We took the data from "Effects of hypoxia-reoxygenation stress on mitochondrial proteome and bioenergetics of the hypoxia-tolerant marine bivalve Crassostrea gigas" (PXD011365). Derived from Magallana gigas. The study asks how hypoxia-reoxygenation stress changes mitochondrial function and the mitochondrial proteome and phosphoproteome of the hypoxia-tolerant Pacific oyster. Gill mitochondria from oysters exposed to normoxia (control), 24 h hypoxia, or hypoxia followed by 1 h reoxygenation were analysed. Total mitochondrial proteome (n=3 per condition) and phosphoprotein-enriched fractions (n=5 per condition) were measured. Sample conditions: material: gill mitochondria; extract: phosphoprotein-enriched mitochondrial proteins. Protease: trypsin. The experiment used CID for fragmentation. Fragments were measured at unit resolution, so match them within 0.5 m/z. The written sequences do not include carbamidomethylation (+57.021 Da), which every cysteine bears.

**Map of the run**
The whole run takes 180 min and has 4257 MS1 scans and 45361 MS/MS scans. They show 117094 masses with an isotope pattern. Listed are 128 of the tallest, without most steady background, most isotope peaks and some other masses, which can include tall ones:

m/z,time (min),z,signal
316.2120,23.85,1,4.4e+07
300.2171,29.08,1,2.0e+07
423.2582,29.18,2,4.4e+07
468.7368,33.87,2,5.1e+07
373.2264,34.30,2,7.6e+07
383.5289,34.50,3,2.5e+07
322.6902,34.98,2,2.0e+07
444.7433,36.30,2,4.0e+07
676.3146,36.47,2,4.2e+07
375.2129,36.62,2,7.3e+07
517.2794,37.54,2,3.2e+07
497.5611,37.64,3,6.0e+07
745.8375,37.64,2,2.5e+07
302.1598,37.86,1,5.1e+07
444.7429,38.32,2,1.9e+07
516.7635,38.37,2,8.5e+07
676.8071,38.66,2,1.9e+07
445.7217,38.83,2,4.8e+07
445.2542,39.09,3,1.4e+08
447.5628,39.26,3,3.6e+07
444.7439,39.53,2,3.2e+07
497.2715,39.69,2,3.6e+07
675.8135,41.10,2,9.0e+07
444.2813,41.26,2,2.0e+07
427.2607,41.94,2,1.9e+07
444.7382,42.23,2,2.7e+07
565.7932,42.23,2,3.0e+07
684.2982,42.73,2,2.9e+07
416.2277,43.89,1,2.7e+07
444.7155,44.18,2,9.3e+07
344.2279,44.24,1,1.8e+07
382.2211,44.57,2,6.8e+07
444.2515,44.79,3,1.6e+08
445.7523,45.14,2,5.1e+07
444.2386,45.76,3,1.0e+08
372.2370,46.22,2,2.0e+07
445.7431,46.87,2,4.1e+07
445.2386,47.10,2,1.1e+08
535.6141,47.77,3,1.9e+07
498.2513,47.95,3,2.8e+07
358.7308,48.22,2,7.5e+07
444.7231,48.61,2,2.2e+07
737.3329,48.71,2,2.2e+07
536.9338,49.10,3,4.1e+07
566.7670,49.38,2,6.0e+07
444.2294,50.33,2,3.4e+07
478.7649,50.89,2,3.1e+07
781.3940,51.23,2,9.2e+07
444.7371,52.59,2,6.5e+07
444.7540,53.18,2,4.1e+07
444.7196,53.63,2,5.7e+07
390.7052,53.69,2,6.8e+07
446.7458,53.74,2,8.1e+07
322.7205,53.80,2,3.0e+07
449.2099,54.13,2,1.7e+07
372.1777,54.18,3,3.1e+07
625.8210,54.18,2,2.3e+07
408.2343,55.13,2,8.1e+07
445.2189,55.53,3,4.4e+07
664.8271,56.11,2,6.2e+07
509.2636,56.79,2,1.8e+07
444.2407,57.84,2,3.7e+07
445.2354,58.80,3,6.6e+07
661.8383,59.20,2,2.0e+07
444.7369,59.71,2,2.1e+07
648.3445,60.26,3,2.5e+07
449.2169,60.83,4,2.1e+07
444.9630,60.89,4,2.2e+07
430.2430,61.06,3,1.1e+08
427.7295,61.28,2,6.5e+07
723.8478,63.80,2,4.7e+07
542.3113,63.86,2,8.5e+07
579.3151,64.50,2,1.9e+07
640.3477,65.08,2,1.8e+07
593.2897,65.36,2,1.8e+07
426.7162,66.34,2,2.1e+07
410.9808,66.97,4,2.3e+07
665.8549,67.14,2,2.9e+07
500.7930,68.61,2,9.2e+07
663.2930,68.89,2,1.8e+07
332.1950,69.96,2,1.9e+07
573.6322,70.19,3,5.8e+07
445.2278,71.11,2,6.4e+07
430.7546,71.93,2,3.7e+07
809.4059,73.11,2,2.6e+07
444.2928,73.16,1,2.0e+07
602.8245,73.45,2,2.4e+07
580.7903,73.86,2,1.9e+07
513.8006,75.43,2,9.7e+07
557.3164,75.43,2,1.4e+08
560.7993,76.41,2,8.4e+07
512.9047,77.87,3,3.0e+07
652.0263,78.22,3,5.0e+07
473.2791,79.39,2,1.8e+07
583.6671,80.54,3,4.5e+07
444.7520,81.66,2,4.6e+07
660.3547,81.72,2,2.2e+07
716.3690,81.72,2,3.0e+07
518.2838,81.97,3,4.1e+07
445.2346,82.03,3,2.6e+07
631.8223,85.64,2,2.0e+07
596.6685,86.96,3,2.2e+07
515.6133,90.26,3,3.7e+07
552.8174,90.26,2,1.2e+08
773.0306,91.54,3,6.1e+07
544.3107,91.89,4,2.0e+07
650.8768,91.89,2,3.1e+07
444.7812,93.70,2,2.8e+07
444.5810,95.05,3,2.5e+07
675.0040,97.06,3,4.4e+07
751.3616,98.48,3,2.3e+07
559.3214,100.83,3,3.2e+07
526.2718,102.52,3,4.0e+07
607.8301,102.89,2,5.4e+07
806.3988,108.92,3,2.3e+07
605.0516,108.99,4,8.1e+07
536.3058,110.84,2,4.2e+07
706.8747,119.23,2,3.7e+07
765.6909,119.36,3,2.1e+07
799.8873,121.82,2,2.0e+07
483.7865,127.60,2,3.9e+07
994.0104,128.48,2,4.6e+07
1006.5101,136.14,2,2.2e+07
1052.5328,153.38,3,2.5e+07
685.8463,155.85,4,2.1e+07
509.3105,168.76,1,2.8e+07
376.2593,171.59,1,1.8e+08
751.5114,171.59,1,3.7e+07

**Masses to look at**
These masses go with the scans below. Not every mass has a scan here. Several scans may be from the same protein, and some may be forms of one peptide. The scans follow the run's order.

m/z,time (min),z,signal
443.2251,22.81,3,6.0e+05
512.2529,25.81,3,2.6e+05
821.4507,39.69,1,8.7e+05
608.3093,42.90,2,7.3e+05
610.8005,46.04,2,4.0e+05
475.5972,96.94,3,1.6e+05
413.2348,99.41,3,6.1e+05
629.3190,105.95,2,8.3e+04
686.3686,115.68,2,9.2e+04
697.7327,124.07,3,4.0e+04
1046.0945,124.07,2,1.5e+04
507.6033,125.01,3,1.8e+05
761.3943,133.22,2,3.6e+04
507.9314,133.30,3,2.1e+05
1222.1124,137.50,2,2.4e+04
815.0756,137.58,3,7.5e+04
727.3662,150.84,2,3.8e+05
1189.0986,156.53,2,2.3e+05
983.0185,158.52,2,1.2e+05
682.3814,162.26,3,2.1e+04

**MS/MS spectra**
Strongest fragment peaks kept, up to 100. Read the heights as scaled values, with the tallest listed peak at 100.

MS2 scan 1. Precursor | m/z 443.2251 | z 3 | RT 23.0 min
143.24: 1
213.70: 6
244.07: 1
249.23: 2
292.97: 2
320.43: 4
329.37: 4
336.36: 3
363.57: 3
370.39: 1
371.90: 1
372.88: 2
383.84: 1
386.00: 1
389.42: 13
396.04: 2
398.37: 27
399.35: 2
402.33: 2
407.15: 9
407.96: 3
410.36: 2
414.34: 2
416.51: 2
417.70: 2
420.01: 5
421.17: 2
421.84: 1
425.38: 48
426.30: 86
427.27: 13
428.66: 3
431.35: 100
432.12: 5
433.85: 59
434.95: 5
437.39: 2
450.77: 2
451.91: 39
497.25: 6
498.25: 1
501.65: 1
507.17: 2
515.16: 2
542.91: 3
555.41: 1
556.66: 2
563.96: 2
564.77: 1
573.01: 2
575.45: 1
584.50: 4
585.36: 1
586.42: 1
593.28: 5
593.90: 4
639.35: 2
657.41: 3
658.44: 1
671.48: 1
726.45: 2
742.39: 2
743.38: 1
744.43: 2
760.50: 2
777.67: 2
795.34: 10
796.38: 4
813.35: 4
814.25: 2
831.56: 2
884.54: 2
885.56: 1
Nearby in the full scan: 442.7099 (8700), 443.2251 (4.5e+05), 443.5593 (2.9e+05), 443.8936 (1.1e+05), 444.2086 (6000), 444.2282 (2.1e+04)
Match: no peptide assigned

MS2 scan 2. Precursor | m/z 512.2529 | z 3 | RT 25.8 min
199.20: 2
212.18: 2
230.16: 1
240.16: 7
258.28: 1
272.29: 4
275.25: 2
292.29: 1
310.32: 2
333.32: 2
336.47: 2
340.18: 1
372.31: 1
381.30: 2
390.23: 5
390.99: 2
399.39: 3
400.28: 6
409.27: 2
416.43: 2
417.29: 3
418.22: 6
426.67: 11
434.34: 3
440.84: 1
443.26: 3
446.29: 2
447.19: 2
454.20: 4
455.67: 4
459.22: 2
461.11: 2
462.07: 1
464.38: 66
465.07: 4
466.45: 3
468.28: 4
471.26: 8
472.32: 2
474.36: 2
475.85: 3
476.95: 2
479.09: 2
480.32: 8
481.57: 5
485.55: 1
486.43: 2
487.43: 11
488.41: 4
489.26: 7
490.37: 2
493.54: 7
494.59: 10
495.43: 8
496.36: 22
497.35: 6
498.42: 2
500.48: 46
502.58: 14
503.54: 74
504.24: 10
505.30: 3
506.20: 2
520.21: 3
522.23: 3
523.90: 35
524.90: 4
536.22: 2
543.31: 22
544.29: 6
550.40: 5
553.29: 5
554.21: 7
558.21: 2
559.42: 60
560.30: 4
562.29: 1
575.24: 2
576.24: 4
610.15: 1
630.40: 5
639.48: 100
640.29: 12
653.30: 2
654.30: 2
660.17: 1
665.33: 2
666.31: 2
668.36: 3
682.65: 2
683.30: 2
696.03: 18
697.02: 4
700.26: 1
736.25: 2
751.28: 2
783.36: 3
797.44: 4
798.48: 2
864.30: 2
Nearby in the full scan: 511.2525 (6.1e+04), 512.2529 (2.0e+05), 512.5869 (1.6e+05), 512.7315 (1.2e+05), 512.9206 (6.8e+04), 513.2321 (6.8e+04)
Match: GSLCASCQKPITGR
P(correct): 0.99
Source protein: Paxillin (CGI_10022346, K1QUU3, Magallana gigas)
Peak identities: 418.22 -> b4, 426.67 -> y11(3+), 464.38 -> y12(3+), 480.32 -> y8(2+), 489.26 -> b5, 490.37 -> b5 13C, 523.90 -> y9(2+), 543.31 -> y5, 544.29 -> y5 13C, 559.42 -> y10(2+), 576.24 -> b6, 639.48 -> y11(2+), 696.03 -> y12(2+), 864.30 -> b8

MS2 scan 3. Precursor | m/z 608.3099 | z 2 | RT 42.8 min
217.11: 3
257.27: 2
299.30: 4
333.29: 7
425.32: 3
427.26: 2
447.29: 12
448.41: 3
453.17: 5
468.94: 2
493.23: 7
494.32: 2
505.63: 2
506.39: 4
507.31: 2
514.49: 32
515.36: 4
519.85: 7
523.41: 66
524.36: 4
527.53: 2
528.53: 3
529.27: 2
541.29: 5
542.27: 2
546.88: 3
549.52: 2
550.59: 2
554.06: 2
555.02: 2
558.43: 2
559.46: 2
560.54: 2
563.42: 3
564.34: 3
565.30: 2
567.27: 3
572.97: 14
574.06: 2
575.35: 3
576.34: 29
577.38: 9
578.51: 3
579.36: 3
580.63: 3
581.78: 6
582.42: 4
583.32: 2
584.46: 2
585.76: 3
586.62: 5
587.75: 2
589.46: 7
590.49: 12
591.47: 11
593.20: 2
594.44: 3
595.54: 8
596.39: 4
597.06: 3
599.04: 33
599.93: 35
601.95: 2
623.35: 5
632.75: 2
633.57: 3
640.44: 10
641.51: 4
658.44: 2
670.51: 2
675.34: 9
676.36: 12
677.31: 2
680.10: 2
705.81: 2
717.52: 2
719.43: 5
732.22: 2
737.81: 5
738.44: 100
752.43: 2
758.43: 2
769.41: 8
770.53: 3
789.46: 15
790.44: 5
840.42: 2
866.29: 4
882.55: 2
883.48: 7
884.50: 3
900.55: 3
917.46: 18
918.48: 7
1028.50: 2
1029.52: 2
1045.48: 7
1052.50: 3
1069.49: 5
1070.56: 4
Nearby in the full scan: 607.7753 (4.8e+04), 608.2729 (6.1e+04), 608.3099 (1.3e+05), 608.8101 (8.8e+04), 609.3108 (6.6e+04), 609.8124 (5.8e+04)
Match: AVQQNVENWK
P(correct): 0.99
Source protein: Receptor expression-enhancing protein (A0A8W8HL13, Magallana gigas)
Peak identities: 299.30 -> b3, 333.29 -> y2, 427.26 -> b4, 447.29 -> y3, 448.41 -> y3 13C, 514.49 -> y8-H2O(2+), 523.41 -> y8(2+), 541.29 -> b5, 542.27 -> b5 13C, 572.97 -> y9(2+), 576.34 -> y4, 577.38 -> y4 13C, 599.04 -> parent-H2O(2+), 623.35 -> b6-NH3, 640.44 -> b6, 641.51 -> b6 13C, 675.34 -> y5, 752.43 -> b7-NH3, 769.41 -> b7, 770.53 -> b7 13C, 789.46 -> y6, 790.44 -> y6 13C, 883.48 -> b8, 884.50 -> b8 13C, 917.46 -> y7, 918.48 -> y7 13C, 1028.50 -> y8-NH3, 1029.52 -> y8-NH3 13C, 1045.48 -> y8, 1052.50 -> b9-NH3, 1069.49 -> b9, 1070.56 -> b9 13C

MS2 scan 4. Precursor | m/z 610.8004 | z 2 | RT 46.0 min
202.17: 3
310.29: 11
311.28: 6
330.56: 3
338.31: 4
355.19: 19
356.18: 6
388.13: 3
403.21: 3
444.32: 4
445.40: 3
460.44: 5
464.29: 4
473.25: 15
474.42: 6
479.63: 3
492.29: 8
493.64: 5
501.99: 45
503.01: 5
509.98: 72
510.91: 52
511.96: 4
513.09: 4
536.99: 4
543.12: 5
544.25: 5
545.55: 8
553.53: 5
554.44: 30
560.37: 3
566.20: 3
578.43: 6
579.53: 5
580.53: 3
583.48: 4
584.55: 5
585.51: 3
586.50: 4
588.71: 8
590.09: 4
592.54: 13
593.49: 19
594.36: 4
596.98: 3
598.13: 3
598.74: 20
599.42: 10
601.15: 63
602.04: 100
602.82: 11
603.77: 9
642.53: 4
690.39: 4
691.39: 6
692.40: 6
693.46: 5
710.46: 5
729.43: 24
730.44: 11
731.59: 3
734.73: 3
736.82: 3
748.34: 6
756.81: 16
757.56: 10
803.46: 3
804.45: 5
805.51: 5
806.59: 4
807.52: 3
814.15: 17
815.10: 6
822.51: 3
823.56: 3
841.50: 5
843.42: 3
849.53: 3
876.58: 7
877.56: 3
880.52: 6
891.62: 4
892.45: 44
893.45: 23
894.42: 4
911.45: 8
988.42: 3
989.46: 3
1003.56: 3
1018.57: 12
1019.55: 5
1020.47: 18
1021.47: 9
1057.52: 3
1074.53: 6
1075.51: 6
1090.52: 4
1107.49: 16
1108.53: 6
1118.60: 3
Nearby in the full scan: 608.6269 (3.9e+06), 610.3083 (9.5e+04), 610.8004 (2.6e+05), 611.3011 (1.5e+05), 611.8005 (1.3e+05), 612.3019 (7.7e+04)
Match: ISQYQQYYK
P(correct): 0.99
Source protein: Eukaryotic translation initiation factor 3 subunit M (A0A8W8MYJ5, Magallana gigas)
Peak identities: 310.29 -> y2, 464.29 -> a4, 473.25 -> y3, 474.42 -> y3 13C, 492.29 -> b4, 554.44 -> y8(2+), 602.04 -> parent-H2O(2+), 729.43 -> y5, 730.44 -> y5 13C, 748.34 -> b6, 892.45 -> y6, 911.45 -> b7, 1020.47 -> y7, 1021.47 -> y7 13C, 1057.52 -> b8-NH3, 1074.53 -> b8, 1090.52 -> y8-NH3, 1107.49 -> y8, 1108.53 -> y8 13C

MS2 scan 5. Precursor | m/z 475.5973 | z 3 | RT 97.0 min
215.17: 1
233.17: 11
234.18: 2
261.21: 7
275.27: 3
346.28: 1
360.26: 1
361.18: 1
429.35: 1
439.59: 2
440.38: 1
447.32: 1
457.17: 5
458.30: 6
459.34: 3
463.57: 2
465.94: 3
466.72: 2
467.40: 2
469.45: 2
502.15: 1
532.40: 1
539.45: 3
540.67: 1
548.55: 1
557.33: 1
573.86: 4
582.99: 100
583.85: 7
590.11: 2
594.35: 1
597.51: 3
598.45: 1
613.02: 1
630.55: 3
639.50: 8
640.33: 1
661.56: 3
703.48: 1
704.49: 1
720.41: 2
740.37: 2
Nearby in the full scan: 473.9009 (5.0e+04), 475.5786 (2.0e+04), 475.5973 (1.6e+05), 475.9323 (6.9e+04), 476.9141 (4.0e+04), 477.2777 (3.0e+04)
Match: FLSFVQLAEDKK
P(correct): 0.99
Source protein: Eukaryotic translation initiation factor 3 subunit M (A0A8W8MYJ5, Magallana gigas)
Peak identities: 233.17 -> a2, 261.21 -> b2, 275.27 -> y2, 465.94 -> y8(2+), 539.45 -> y9(2+), 573.86 -> y10-H2O(2+), 582.99 -> y10(2+), 639.50 -> y11(2+)

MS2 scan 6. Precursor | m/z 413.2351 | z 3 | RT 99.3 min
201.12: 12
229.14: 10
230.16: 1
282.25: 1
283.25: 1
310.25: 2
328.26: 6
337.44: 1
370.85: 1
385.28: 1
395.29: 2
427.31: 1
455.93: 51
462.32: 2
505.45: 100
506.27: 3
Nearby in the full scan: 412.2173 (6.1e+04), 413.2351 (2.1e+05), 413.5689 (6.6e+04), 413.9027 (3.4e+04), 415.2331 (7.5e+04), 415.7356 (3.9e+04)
Match: DLVGIDTLVHR
P(correct): 0.90
Source protein: FERM, RhoGEF and pleckstrin domain-containing protein 2 (A0A8W8IER1, Magallana gigas)
Peak identities: 201.12 -> a2, 229.14 -> b2, 310.25 -> b3-H2O, 328.26 -> b3, 455.93 -> y8(2+), 505.45 -> y9(2+)

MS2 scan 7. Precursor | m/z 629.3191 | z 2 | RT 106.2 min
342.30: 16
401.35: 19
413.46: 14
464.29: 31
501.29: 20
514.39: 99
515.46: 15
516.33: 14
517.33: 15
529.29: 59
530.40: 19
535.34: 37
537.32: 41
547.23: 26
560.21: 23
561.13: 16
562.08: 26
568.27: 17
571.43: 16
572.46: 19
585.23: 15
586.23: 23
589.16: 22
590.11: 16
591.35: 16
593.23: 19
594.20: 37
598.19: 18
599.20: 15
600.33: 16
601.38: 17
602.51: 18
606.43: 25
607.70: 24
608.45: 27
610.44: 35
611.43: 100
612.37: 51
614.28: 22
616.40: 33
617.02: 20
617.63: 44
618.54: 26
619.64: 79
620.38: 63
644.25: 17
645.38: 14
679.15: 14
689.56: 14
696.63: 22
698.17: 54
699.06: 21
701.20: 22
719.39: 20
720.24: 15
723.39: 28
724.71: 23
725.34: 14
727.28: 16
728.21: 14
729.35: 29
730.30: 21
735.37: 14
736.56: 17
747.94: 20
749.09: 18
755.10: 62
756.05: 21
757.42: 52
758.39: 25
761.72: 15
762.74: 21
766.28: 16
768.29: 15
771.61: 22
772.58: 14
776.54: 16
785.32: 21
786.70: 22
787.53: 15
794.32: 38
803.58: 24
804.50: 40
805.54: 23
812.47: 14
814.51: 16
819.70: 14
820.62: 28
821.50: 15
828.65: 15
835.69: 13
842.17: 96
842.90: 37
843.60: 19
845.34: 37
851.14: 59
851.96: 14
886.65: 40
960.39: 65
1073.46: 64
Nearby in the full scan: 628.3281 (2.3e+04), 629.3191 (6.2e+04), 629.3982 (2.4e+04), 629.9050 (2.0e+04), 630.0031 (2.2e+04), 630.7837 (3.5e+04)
Match: ALLDFYASTEK
P(correct): 0.99
Source protein: Heat shock 70 kDa protein 12A (A0A8W8KSN1, Magallana gigas)
Peak identities: 464.29 -> y4, 535.34 -> y5, 537.32 -> y9(2+), 560.21 -> b5, 620.38 -> parent-H2O(2+), 698.17 -> y6, 699.06 -> y6 13C, 723.39 -> b6, 794.32 -> b7, 845.34 -> y7, 960.39 -> y8, 1073.46 -> y9

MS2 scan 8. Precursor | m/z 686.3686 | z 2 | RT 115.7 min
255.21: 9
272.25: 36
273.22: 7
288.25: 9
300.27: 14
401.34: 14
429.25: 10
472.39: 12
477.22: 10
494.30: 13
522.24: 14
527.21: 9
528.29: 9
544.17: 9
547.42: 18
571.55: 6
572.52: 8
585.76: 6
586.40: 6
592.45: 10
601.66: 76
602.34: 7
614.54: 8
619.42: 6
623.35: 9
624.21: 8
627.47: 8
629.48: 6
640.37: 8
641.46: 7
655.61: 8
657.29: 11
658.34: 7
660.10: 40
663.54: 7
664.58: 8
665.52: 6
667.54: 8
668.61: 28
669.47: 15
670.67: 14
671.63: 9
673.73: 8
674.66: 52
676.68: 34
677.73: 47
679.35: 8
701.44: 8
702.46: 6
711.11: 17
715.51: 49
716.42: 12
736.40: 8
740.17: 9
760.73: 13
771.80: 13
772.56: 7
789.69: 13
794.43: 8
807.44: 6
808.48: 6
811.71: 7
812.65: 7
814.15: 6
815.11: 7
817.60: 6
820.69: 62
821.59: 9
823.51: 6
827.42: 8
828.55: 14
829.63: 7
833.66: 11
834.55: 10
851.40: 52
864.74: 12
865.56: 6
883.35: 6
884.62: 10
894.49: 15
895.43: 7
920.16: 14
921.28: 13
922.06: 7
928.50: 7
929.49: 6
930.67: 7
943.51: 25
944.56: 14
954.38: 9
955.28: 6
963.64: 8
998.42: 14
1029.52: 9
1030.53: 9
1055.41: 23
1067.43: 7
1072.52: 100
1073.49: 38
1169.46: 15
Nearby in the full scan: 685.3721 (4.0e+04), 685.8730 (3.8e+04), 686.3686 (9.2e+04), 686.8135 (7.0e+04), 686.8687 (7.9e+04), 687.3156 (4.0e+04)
Match: WIEDLNEAIIR
P(correct): 0.99
Source protein: FERM, RhoGEF and pleckstrin domain-containing protein 2 (A0A8W8IER1, Magallana gigas)
Peak identities: 272.25 -> a2, 288.25 -> y2, 300.27 -> b2, 401.34 -> y3 or a3, 429.25 -> b3, 472.39 -> y4, 544.17 -> b4, 601.66 -> y5, 657.29 -> b5, 677.73 -> parent-H2O(2+), 715.51 -> y6, 716.42 -> y6 13C, 828.55 -> y7, 829.63 -> y7 13C, 883.35 -> b7-NH3, 943.51 -> y8, 944.56 -> y8 13C, 954.38 -> b8-NH3, 955.28 -> b8-NH3 13C, 1067.43 -> b9-NH3, 1072.52 -> y9, 1073.49 -> y9 13C

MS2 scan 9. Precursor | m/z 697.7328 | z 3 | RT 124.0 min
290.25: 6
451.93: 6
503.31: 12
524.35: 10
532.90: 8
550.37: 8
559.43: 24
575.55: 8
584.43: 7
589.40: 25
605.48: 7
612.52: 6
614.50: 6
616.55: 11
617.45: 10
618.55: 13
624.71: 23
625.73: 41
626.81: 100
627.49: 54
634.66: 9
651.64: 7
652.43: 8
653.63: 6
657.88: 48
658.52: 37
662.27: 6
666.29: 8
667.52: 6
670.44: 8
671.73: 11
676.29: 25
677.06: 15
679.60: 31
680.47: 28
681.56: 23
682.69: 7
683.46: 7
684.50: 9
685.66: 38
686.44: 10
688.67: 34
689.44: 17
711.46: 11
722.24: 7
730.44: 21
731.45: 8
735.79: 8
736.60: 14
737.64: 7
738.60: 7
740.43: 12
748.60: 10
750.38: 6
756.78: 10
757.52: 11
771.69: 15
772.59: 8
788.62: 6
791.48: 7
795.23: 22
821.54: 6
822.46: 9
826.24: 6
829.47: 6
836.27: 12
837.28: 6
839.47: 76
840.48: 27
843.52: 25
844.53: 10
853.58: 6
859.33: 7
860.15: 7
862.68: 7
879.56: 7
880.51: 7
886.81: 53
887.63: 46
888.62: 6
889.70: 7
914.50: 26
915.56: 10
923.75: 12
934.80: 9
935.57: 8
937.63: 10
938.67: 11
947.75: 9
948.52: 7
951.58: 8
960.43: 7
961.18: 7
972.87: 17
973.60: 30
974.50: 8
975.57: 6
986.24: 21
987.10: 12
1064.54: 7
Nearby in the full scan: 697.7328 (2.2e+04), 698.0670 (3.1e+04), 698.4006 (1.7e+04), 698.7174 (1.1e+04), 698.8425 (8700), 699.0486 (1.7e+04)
Match: LAQQADLVPQLAINIEQVK
P(correct): 0.99
Source protein: Eukaryotic translation initiation factor 3 subunit M (A0A8W8MYJ5, Magallana gigas)
Peak identities: 503.31 -> y4, 532.90 -> b10(2+), 589.40 -> b11(2+), 626.81 -> y11(2+), 730.44 -> y6, 731.45 -> y6 13C, 740.43 -> b7, 795.23 -> b15(2+), 821.54 -> b8-H2O, 822.46 -> b8-NH3, 839.47 -> b8, 840.48 -> b8 13C, 843.52 -> y7, 844.53 -> y7 13C, 914.50 -> y8, 915.56 -> y8 13C, 923.75 -> b17(2+), 1064.54 -> b10

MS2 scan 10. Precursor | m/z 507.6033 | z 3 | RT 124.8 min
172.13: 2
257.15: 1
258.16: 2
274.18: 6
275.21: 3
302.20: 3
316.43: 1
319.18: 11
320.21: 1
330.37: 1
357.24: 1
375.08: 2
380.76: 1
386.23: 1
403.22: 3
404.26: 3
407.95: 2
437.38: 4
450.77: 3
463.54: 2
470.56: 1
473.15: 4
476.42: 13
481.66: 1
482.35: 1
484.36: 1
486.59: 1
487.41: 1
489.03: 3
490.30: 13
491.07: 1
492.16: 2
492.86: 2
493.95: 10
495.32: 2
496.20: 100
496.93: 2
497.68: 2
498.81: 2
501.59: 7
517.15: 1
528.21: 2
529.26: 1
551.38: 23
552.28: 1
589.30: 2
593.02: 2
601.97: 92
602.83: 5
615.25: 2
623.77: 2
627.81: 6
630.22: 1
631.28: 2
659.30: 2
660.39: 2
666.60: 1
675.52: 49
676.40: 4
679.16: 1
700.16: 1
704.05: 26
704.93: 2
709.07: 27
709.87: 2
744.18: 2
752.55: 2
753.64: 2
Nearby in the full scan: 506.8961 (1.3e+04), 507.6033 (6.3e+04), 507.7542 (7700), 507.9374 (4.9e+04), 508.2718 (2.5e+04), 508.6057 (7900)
Match: NGFTDLLEKVEQK
P(correct): 0.99
Source protein: Receptor expression-enhancing protein (A0A8W8HL13, Magallana gigas)
Peak identities: 258.16 -> y2-NH3, 302.20 -> b3-NH3, 319.18 -> b3, 403.22 -> b4-NH3, 493.95 -> y8(2+), 551.38 -> y9(2+), 601.97 -> y10(2+), 675.52 -> y11(2+), 704.05 -> y12(2+)

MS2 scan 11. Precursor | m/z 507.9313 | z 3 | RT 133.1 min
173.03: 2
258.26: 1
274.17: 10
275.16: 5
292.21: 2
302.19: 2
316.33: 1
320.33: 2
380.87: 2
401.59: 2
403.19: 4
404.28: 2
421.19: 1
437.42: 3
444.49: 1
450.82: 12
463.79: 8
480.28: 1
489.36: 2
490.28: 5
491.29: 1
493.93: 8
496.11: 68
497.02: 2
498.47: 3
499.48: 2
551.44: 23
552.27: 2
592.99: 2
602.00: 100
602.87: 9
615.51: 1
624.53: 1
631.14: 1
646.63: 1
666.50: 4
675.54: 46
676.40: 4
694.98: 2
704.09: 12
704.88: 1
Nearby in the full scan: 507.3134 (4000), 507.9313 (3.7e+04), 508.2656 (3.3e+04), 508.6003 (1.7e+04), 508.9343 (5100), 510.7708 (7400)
Relative to scan 10, this peptide measures about 0.98 Da heavier. Shared peaks include scan 10's y8(2+), y9(2+), y10(2+), y11(2+) and y12(2+).
Match: N[Deamidated]GFTDLLEKVEQK
P(correct): 0.98
Source protein: Receptor expression-enhancing protein (A0A8W8HL13, Magallana gigas)
Peak identities: 302.19 -> b3-H2O, 403.19 -> b4-H2O, 450.82 -> y11(3+), 493.93 -> y8(2+), 551.44 -> y9(2+), 592.99 -> y10-H2O(2+), 602.00 -> y10(2+), 666.50 -> y11-H2O(2+), 675.54 -> y11(2+), 704.09 -> y12(2+)

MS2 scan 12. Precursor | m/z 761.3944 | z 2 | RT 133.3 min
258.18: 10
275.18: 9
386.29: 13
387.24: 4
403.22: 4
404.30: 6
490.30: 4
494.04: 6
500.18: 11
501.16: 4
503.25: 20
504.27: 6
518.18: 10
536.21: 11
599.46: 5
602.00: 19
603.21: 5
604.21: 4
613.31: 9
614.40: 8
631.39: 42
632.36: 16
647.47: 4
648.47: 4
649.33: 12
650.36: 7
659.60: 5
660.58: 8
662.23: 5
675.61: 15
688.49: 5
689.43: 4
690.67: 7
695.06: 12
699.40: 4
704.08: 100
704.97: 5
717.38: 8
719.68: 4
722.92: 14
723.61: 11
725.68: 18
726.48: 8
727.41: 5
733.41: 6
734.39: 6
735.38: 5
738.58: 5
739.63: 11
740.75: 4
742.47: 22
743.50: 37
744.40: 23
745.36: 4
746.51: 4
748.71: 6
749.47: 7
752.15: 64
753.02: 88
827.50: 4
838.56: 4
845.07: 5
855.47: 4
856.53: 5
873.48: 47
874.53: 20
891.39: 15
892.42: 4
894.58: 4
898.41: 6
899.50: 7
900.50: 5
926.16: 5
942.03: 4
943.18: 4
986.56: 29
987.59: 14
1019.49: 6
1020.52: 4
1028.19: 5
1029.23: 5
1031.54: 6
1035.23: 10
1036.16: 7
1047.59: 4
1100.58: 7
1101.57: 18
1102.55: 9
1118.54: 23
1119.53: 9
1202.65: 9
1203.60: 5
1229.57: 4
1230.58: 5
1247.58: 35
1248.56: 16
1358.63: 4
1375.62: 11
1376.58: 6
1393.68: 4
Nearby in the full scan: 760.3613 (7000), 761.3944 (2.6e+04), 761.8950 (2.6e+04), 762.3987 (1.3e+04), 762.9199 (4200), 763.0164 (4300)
Same neutral mass as scan 11, in a different charge state and at about the same time. The peaks in common include that scan's y10(2+), y11(2+) and y12(2+).
Match: N[Deamidated]GFTDLLEKVEQK
P(correct): 0.95
Source protein: Receptor expression-enhancing protein (A0A8W8HL13, Magallana gigas)
Peak identities: 258.18 -> y2-NH3, 275.18 -> y2, 403.22 -> b4-H2O, 503.25 -> y4, 504.27 -> y4 13C, 518.18 -> b5-H2O, 536.21 -> b5, 602.00 -> y10(2+), 613.31 -> y5-H2O, 631.39 -> y5, 632.36 -> y5 13C, 649.33 -> b6, 650.36 -> b6 13C, 675.61 -> y11(2+), 695.06 -> y12-H2O(2+), 704.08 -> y12(2+), 734.39 -> a7, 742.47 -> y6-H2O, 752.15 -> parent-H2O(2+), 855.47 -> y7-H2O, 856.53 -> y7-NH3, 873.48 -> y7, 874.53 -> y7 13C, 891.39 -> b8, 892.42 -> b8 13C, 986.56 -> y8, 987.59 -> y8 13C, 1019.49 -> b9, 1020.52 -> b9 13C, 1100.58 -> b10-H2O, 1101.57 -> y9, 1102.55 -> y9 13C, 1118.54 -> b10, 1119.53 -> b10 13C, 1202.65 -> y10, 1203.60 -> y10 13C, 1229.57 -> b11-H2O, 1230.58 -> b11-NH3, 1247.58 -> b11, 1248.56 -> b11 13C, 1358.63 -> b12-NH3, 1375.62 -> b12, 1376.58 -> b12 13C

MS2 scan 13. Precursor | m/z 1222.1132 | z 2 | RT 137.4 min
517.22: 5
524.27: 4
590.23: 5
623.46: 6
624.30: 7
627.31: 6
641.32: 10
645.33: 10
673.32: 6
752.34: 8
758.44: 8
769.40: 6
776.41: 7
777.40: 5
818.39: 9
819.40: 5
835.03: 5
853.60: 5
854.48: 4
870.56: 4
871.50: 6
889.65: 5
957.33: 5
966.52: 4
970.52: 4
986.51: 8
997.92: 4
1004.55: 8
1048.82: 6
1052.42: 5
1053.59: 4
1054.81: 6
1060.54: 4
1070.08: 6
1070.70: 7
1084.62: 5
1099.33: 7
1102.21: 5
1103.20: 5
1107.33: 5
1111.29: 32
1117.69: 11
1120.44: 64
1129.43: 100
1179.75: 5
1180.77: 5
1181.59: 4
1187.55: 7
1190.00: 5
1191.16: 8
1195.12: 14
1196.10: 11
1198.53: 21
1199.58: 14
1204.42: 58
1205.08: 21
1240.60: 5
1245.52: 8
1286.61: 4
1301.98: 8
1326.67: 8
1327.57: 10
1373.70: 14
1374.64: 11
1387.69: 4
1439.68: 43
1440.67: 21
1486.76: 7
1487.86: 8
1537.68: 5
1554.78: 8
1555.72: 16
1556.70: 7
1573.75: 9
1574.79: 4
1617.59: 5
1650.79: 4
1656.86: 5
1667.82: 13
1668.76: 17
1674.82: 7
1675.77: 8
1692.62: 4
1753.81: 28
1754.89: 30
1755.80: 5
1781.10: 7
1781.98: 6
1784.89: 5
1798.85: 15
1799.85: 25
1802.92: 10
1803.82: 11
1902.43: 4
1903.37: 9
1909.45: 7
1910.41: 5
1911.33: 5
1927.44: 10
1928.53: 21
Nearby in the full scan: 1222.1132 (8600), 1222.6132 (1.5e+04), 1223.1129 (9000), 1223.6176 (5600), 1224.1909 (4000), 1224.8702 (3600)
Match: ENLGQVQTSLQQLDLMQTQTPA
P(correct): 0.99
Source protein: Eukaryotic translation initiation factor 3 subunit M (A0A8W8MYJ5, Magallana gigas)
Peak identities: 517.22 -> y5, 524.27 -> b5-H2O, 624.30 -> b6-NH3, 627.31 -> y6-H2O, 641.32 -> b6, 645.33 -> y6, 752.34 -> b7-NH3, 769.40 -> b7, 776.41 -> y7, 777.40 -> y7 13C, 871.50 -> y8-H2O, 957.33 -> b9, 986.51 -> y9-H2O, 1004.55 -> y9, 1052.42 -> b10-H2O, 1117.69 -> y10, 1198.53 -> b11, 1199.58 -> b11 13C, 1245.52 -> y11, 1326.67 -> b12, 1373.70 -> y12, 1374.64 -> y12 13C, 1439.68 -> b13, 1440.67 -> b13 13C, 1486.76 -> y13, 1487.86 -> y13 13C, 1537.68 -> b14-NH3, 1554.78 -> b14, 1555.72 -> y14-H2O, 1573.75 -> y14, 1574.79 -> y14 13C, 1650.79 -> b15-NH3, 1656.86 -> y15-H2O, 1667.82 -> b15, 1674.82 -> y15, 1675.77 -> y15 13C, 1784.89 -> y16-H2O, 1798.85 -> b16, 1802.92 -> y16, 1803.82 -> y16 13C

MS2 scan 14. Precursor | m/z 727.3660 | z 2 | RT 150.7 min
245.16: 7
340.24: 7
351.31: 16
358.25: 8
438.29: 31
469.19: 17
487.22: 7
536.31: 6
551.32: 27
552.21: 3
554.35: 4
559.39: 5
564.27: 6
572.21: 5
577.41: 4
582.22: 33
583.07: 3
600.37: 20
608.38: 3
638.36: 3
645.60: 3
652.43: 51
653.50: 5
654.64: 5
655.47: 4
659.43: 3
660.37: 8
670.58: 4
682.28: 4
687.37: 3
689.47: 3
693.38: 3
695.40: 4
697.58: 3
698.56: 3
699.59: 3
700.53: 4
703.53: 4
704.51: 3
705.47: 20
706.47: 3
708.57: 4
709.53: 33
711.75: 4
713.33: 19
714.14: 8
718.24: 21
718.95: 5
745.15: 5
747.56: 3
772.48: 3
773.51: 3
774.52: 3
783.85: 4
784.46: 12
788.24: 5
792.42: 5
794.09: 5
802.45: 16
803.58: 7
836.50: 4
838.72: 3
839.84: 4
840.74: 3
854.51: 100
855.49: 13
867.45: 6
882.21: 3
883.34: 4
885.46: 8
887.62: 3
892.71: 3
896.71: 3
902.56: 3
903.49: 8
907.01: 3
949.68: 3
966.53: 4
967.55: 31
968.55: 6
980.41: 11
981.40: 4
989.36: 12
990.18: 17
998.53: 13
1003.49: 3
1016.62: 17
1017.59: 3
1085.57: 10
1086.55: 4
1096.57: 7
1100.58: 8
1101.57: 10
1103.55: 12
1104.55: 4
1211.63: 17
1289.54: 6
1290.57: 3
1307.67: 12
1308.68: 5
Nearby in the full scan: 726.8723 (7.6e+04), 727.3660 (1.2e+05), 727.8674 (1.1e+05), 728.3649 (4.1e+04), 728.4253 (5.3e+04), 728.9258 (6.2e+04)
Match: ELDELMATLSGFK
P(correct): 0.99
Source protein: Paxillin (CGI_10022346, K1QUU3, Magallana gigas)
Peak identities: 340.24 -> b3-H2O, 351.31 -> y3, 358.25 -> b3, 438.29 -> y4, 469.19 -> b4-H2O, 487.22 -> b4, 551.32 -> y5, 552.21 -> y5 13C, 582.22 -> b5-H2O, 583.07 -> b5-H2O 13C, 600.37 -> b5, 652.43 -> y6, 653.50 -> y6 13C, 705.47 -> y7-H2O, 713.33 -> b6-H2O, 714.14 -> b6-H2O 13C, 718.24 -> parent-H2O(2+), 784.46 -> b7-H2O, 802.45 -> b7, 803.58 -> b7 13C, 836.50 -> y8-H2O, 854.51 -> y8, 855.49 -> y8 13C, 885.46 -> b8-H2O, 903.49 -> b8, 967.55 -> y9, 968.55 -> y9 13C, 998.53 -> b9-H2O, 1016.62 -> b9, 1017.59 -> b9 13C, 1085.57 -> b10-H2O, 1086.55 -> b10-H2O 13C, 1096.57 -> y10, 1103.55 -> b10, 1104.55 -> b10 13C, 1211.63 -> y11, 1307.67 -> b12, 1308.68 -> b12 13C

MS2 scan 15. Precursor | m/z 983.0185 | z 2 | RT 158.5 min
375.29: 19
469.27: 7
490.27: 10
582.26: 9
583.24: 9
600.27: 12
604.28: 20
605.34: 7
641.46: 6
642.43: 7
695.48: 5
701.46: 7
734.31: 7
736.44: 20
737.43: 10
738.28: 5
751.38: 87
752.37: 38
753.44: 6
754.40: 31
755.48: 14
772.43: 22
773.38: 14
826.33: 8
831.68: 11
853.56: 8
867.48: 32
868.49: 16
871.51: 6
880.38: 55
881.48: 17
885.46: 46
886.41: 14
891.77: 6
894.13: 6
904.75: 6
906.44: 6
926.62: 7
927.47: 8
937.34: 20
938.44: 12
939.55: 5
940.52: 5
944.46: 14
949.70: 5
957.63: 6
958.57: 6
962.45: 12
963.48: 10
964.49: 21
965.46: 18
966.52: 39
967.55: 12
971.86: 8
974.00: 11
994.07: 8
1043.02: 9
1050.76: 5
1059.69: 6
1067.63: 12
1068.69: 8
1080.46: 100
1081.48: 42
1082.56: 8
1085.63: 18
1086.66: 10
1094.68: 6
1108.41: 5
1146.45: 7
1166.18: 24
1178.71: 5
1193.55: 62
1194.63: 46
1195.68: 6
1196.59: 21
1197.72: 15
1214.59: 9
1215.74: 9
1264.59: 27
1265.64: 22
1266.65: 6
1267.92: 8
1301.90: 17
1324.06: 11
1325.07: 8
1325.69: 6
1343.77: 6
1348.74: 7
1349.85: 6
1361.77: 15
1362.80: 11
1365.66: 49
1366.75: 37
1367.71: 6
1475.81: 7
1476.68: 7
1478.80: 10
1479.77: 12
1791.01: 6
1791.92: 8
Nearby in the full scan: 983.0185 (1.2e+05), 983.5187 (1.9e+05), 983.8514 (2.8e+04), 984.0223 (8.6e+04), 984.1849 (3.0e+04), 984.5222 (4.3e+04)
Match: SALSQITALVTEFNDSIR
P(correct): 0.99
Source protein: FERM, RhoGEF and pleckstrin domain-containing protein 2 (A0A8W8IER1, Magallana gigas)
Peak identities: 375.29 -> y3, 469.27 -> b5-H2O, 490.27 -> y4, 582.26 -> b6-H2O, 583.24 -> b6-NH3, 600.27 -> b6, 604.28 -> y5, 605.34 -> y5 13C, 701.46 -> b7, 734.31 -> y6-NH3, 751.38 -> y6, 752.37 -> y6 13C, 754.40 -> b8-H2O, 755.48 -> b8-H2O 13C, 772.43 -> b8, 773.38 -> b8 13C, 867.48 -> b9-H2O, 868.49 -> b9-H2O 13C, 880.38 -> y7, 881.48 -> y7 13C, 885.46 -> b9, 886.41 -> b9 13C, 964.49 -> y8-NH3, 966.52 -> b10-H2O, 974.00 -> parent-H2O(2+), 1067.63 -> b11-H2O, 1068.69 -> b11-H2O 13C, 1080.46 -> y9, 1081.48 -> y9 13C, 1085.63 -> b11, 1086.66 -> b11 13C, 1193.55 -> y10, 1194.63 -> y10 13C, 1196.59 -> b12-H2O, 1197.72 -> b12-H2O 13C, 1214.59 -> b12, 1264.59 -> y11, 1265.64 -> y11 13C, 1343.77 -> b13-H2O, 1348.74 -> y12-NH3, 1349.85 -> y12-NH3 13C, 1361.77 -> b13, 1362.80 -> b13 13C, 1365.66 -> y12, 1366.75 -> y12 13C, 1475.81 -> b14, 1476.68 -> b14 13C, 1478.80 -> y13, 1479.77 -> y13 13C, 1791.01 -> b17, 1791.92 -> b17 13C

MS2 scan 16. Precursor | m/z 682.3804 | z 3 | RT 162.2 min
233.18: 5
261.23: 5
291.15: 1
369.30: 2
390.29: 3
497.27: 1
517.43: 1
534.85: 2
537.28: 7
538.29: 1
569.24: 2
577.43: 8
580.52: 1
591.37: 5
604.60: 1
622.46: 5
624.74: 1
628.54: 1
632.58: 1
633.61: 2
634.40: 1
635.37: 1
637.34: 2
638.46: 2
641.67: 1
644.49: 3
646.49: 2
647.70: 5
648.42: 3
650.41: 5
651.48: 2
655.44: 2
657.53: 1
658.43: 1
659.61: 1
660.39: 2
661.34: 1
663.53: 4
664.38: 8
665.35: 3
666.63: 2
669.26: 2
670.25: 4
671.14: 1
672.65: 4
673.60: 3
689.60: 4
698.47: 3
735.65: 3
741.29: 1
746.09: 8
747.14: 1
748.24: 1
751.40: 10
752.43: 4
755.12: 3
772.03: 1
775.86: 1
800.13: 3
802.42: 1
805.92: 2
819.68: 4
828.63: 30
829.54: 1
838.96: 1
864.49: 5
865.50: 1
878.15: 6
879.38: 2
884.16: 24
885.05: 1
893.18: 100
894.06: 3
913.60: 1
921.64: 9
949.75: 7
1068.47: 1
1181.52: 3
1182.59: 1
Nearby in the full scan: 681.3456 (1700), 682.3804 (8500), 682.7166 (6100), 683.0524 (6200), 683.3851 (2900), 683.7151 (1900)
Match: FLEGELIHELLTIFVSGK
P(correct): 0.99
Source protein: Eukaryotic translation initiation factor 3 subunit M (A0A8W8MYJ5, Magallana gigas)
Peak identities: 233.18 -> a2, 261.23 -> b2, 534.85 -> b9(2+), 537.28 -> y5, 538.29 -> y5 13C, 591.37 -> b10(2+), 622.46 -> y11(2+), 650.41 -> y6, 651.48 -> y6 13C, 698.47 -> b12(2+), 735.65 -> y13(2+), 751.40 -> y7, 752.43 -> y7 13C, 755.12 -> b13(2+), 800.13 -> y14(2+), 828.63 -> y15(2+) or b14(2+), 864.49 -> y8, 865.50 -> y8 13C, 878.15 -> b15(2+), 884.16 -> y16-H2O(2+), 893.18 -> y16(2+), 921.64 -> b16(2+), 949.75 -> y17(2+), 1181.52 -> b10, 1182.59 -> b10 13C

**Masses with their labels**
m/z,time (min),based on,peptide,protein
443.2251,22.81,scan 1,not assigned,-
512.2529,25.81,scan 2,GSLCASCQKPITGR,Paxillin (K1QUU3)
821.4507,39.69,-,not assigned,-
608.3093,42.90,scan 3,AVQQNVENWK,Receptor expression-enhancing protein (A0A8W8HL13)
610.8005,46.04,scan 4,ISQYQQYYK,Eukaryotic translation initiation factor 3 subunit M (A0A8W8MYJ5)
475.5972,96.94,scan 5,FLSFVQLAEDKK,Eukaryotic translation initiation factor 3 subunit M (A0A8W8MYJ5)
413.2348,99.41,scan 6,DLVGIDTLVHR,"FERM, RhoGEF and pleckstrin domain-containing protein 2 (A0A8W8IER1)"
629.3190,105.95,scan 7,ALLDFYASTEK,Heat shock 70 kDa protein 12A (A0A8W8KSN1)
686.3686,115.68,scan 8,WIEDLNEAIIR,"FERM, RhoGEF and pleckstrin domain-containing protein 2 (A0A8W8IER1)"
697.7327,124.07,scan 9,LAQQADLVPQLAINIEQVK,Eukaryotic translation initiation factor 3 subunit M (A0A8W8MYJ5)
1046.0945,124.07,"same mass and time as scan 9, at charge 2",LAQQADLVPQLAINIEQVK,Eukaryotic translation initiation factor 3 subunit M (A0A8W8MYJ5)
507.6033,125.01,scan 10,NGFTDLLEKVEQK,Receptor expression-enhancing protein (A0A8W8HL13)
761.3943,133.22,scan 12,N[Deamidated]GFTDLLEKVEQK,Receptor expression-enhancing protein (A0A8W8HL13)
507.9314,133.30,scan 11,N[Deamidated]GFTDLLEKVEQK,Receptor expression-enhancing protein (A0A8W8HL13)
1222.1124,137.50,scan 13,ENLGQVQTSLQQLDLMQTQTPA,Eukaryotic translation initiation factor 3 subunit M (A0A8W8MYJ5)
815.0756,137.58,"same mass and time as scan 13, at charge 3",ENLGQVQTSLQQLDLMQTQTPA,Eukaryotic translation initiation factor 3 subunit M (A0A8W8MYJ5)
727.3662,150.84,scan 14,ELDELMATLSGFK,Paxillin (K1QUU3)
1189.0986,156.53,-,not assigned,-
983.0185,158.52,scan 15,SALSQITALVTEFNDSIR,"FERM, RhoGEF and pleckstrin domain-containing protein 2 (A0A8W8IER1)"
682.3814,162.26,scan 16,FLEGELIHELLTIFVSGK,Eukaryotic translation initiation factor 3 subunit M (A0A8W8MYJ5)

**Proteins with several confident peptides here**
- Scans 2 and 14: 2 peptides of Paxillin (CGI_10022346, K1QUU3, Magallana gigas). These scans cover residues 234-246 and 490-503 of its 549 residues.
- Scans 3, 10, 11 and 12: 2 peptides of Receptor expression-enhancing protein (A0A8W8HL13, Magallana gigas). These scans cover residues 4-13 and 24-36 of its 212 residues.
- Scans 4, 5, 9, 13 and 16: 5 peptides of Eukaryotic translation initiation factor 3 subunit M (A0A8W8MYJ5, Magallana gigas). These scans cover residues 134-152, 235-261, 283-294 and 363-384 of its 384 residues.
- Scans 6, 8 and 15: 3 peptides of FERM, RhoGEF and pleckstrin domain-containing protein 2 (A0A8W8IER1, Magallana gigas). These scans cover residues 373-390, 404-414 and 506-516 of its 699 residues.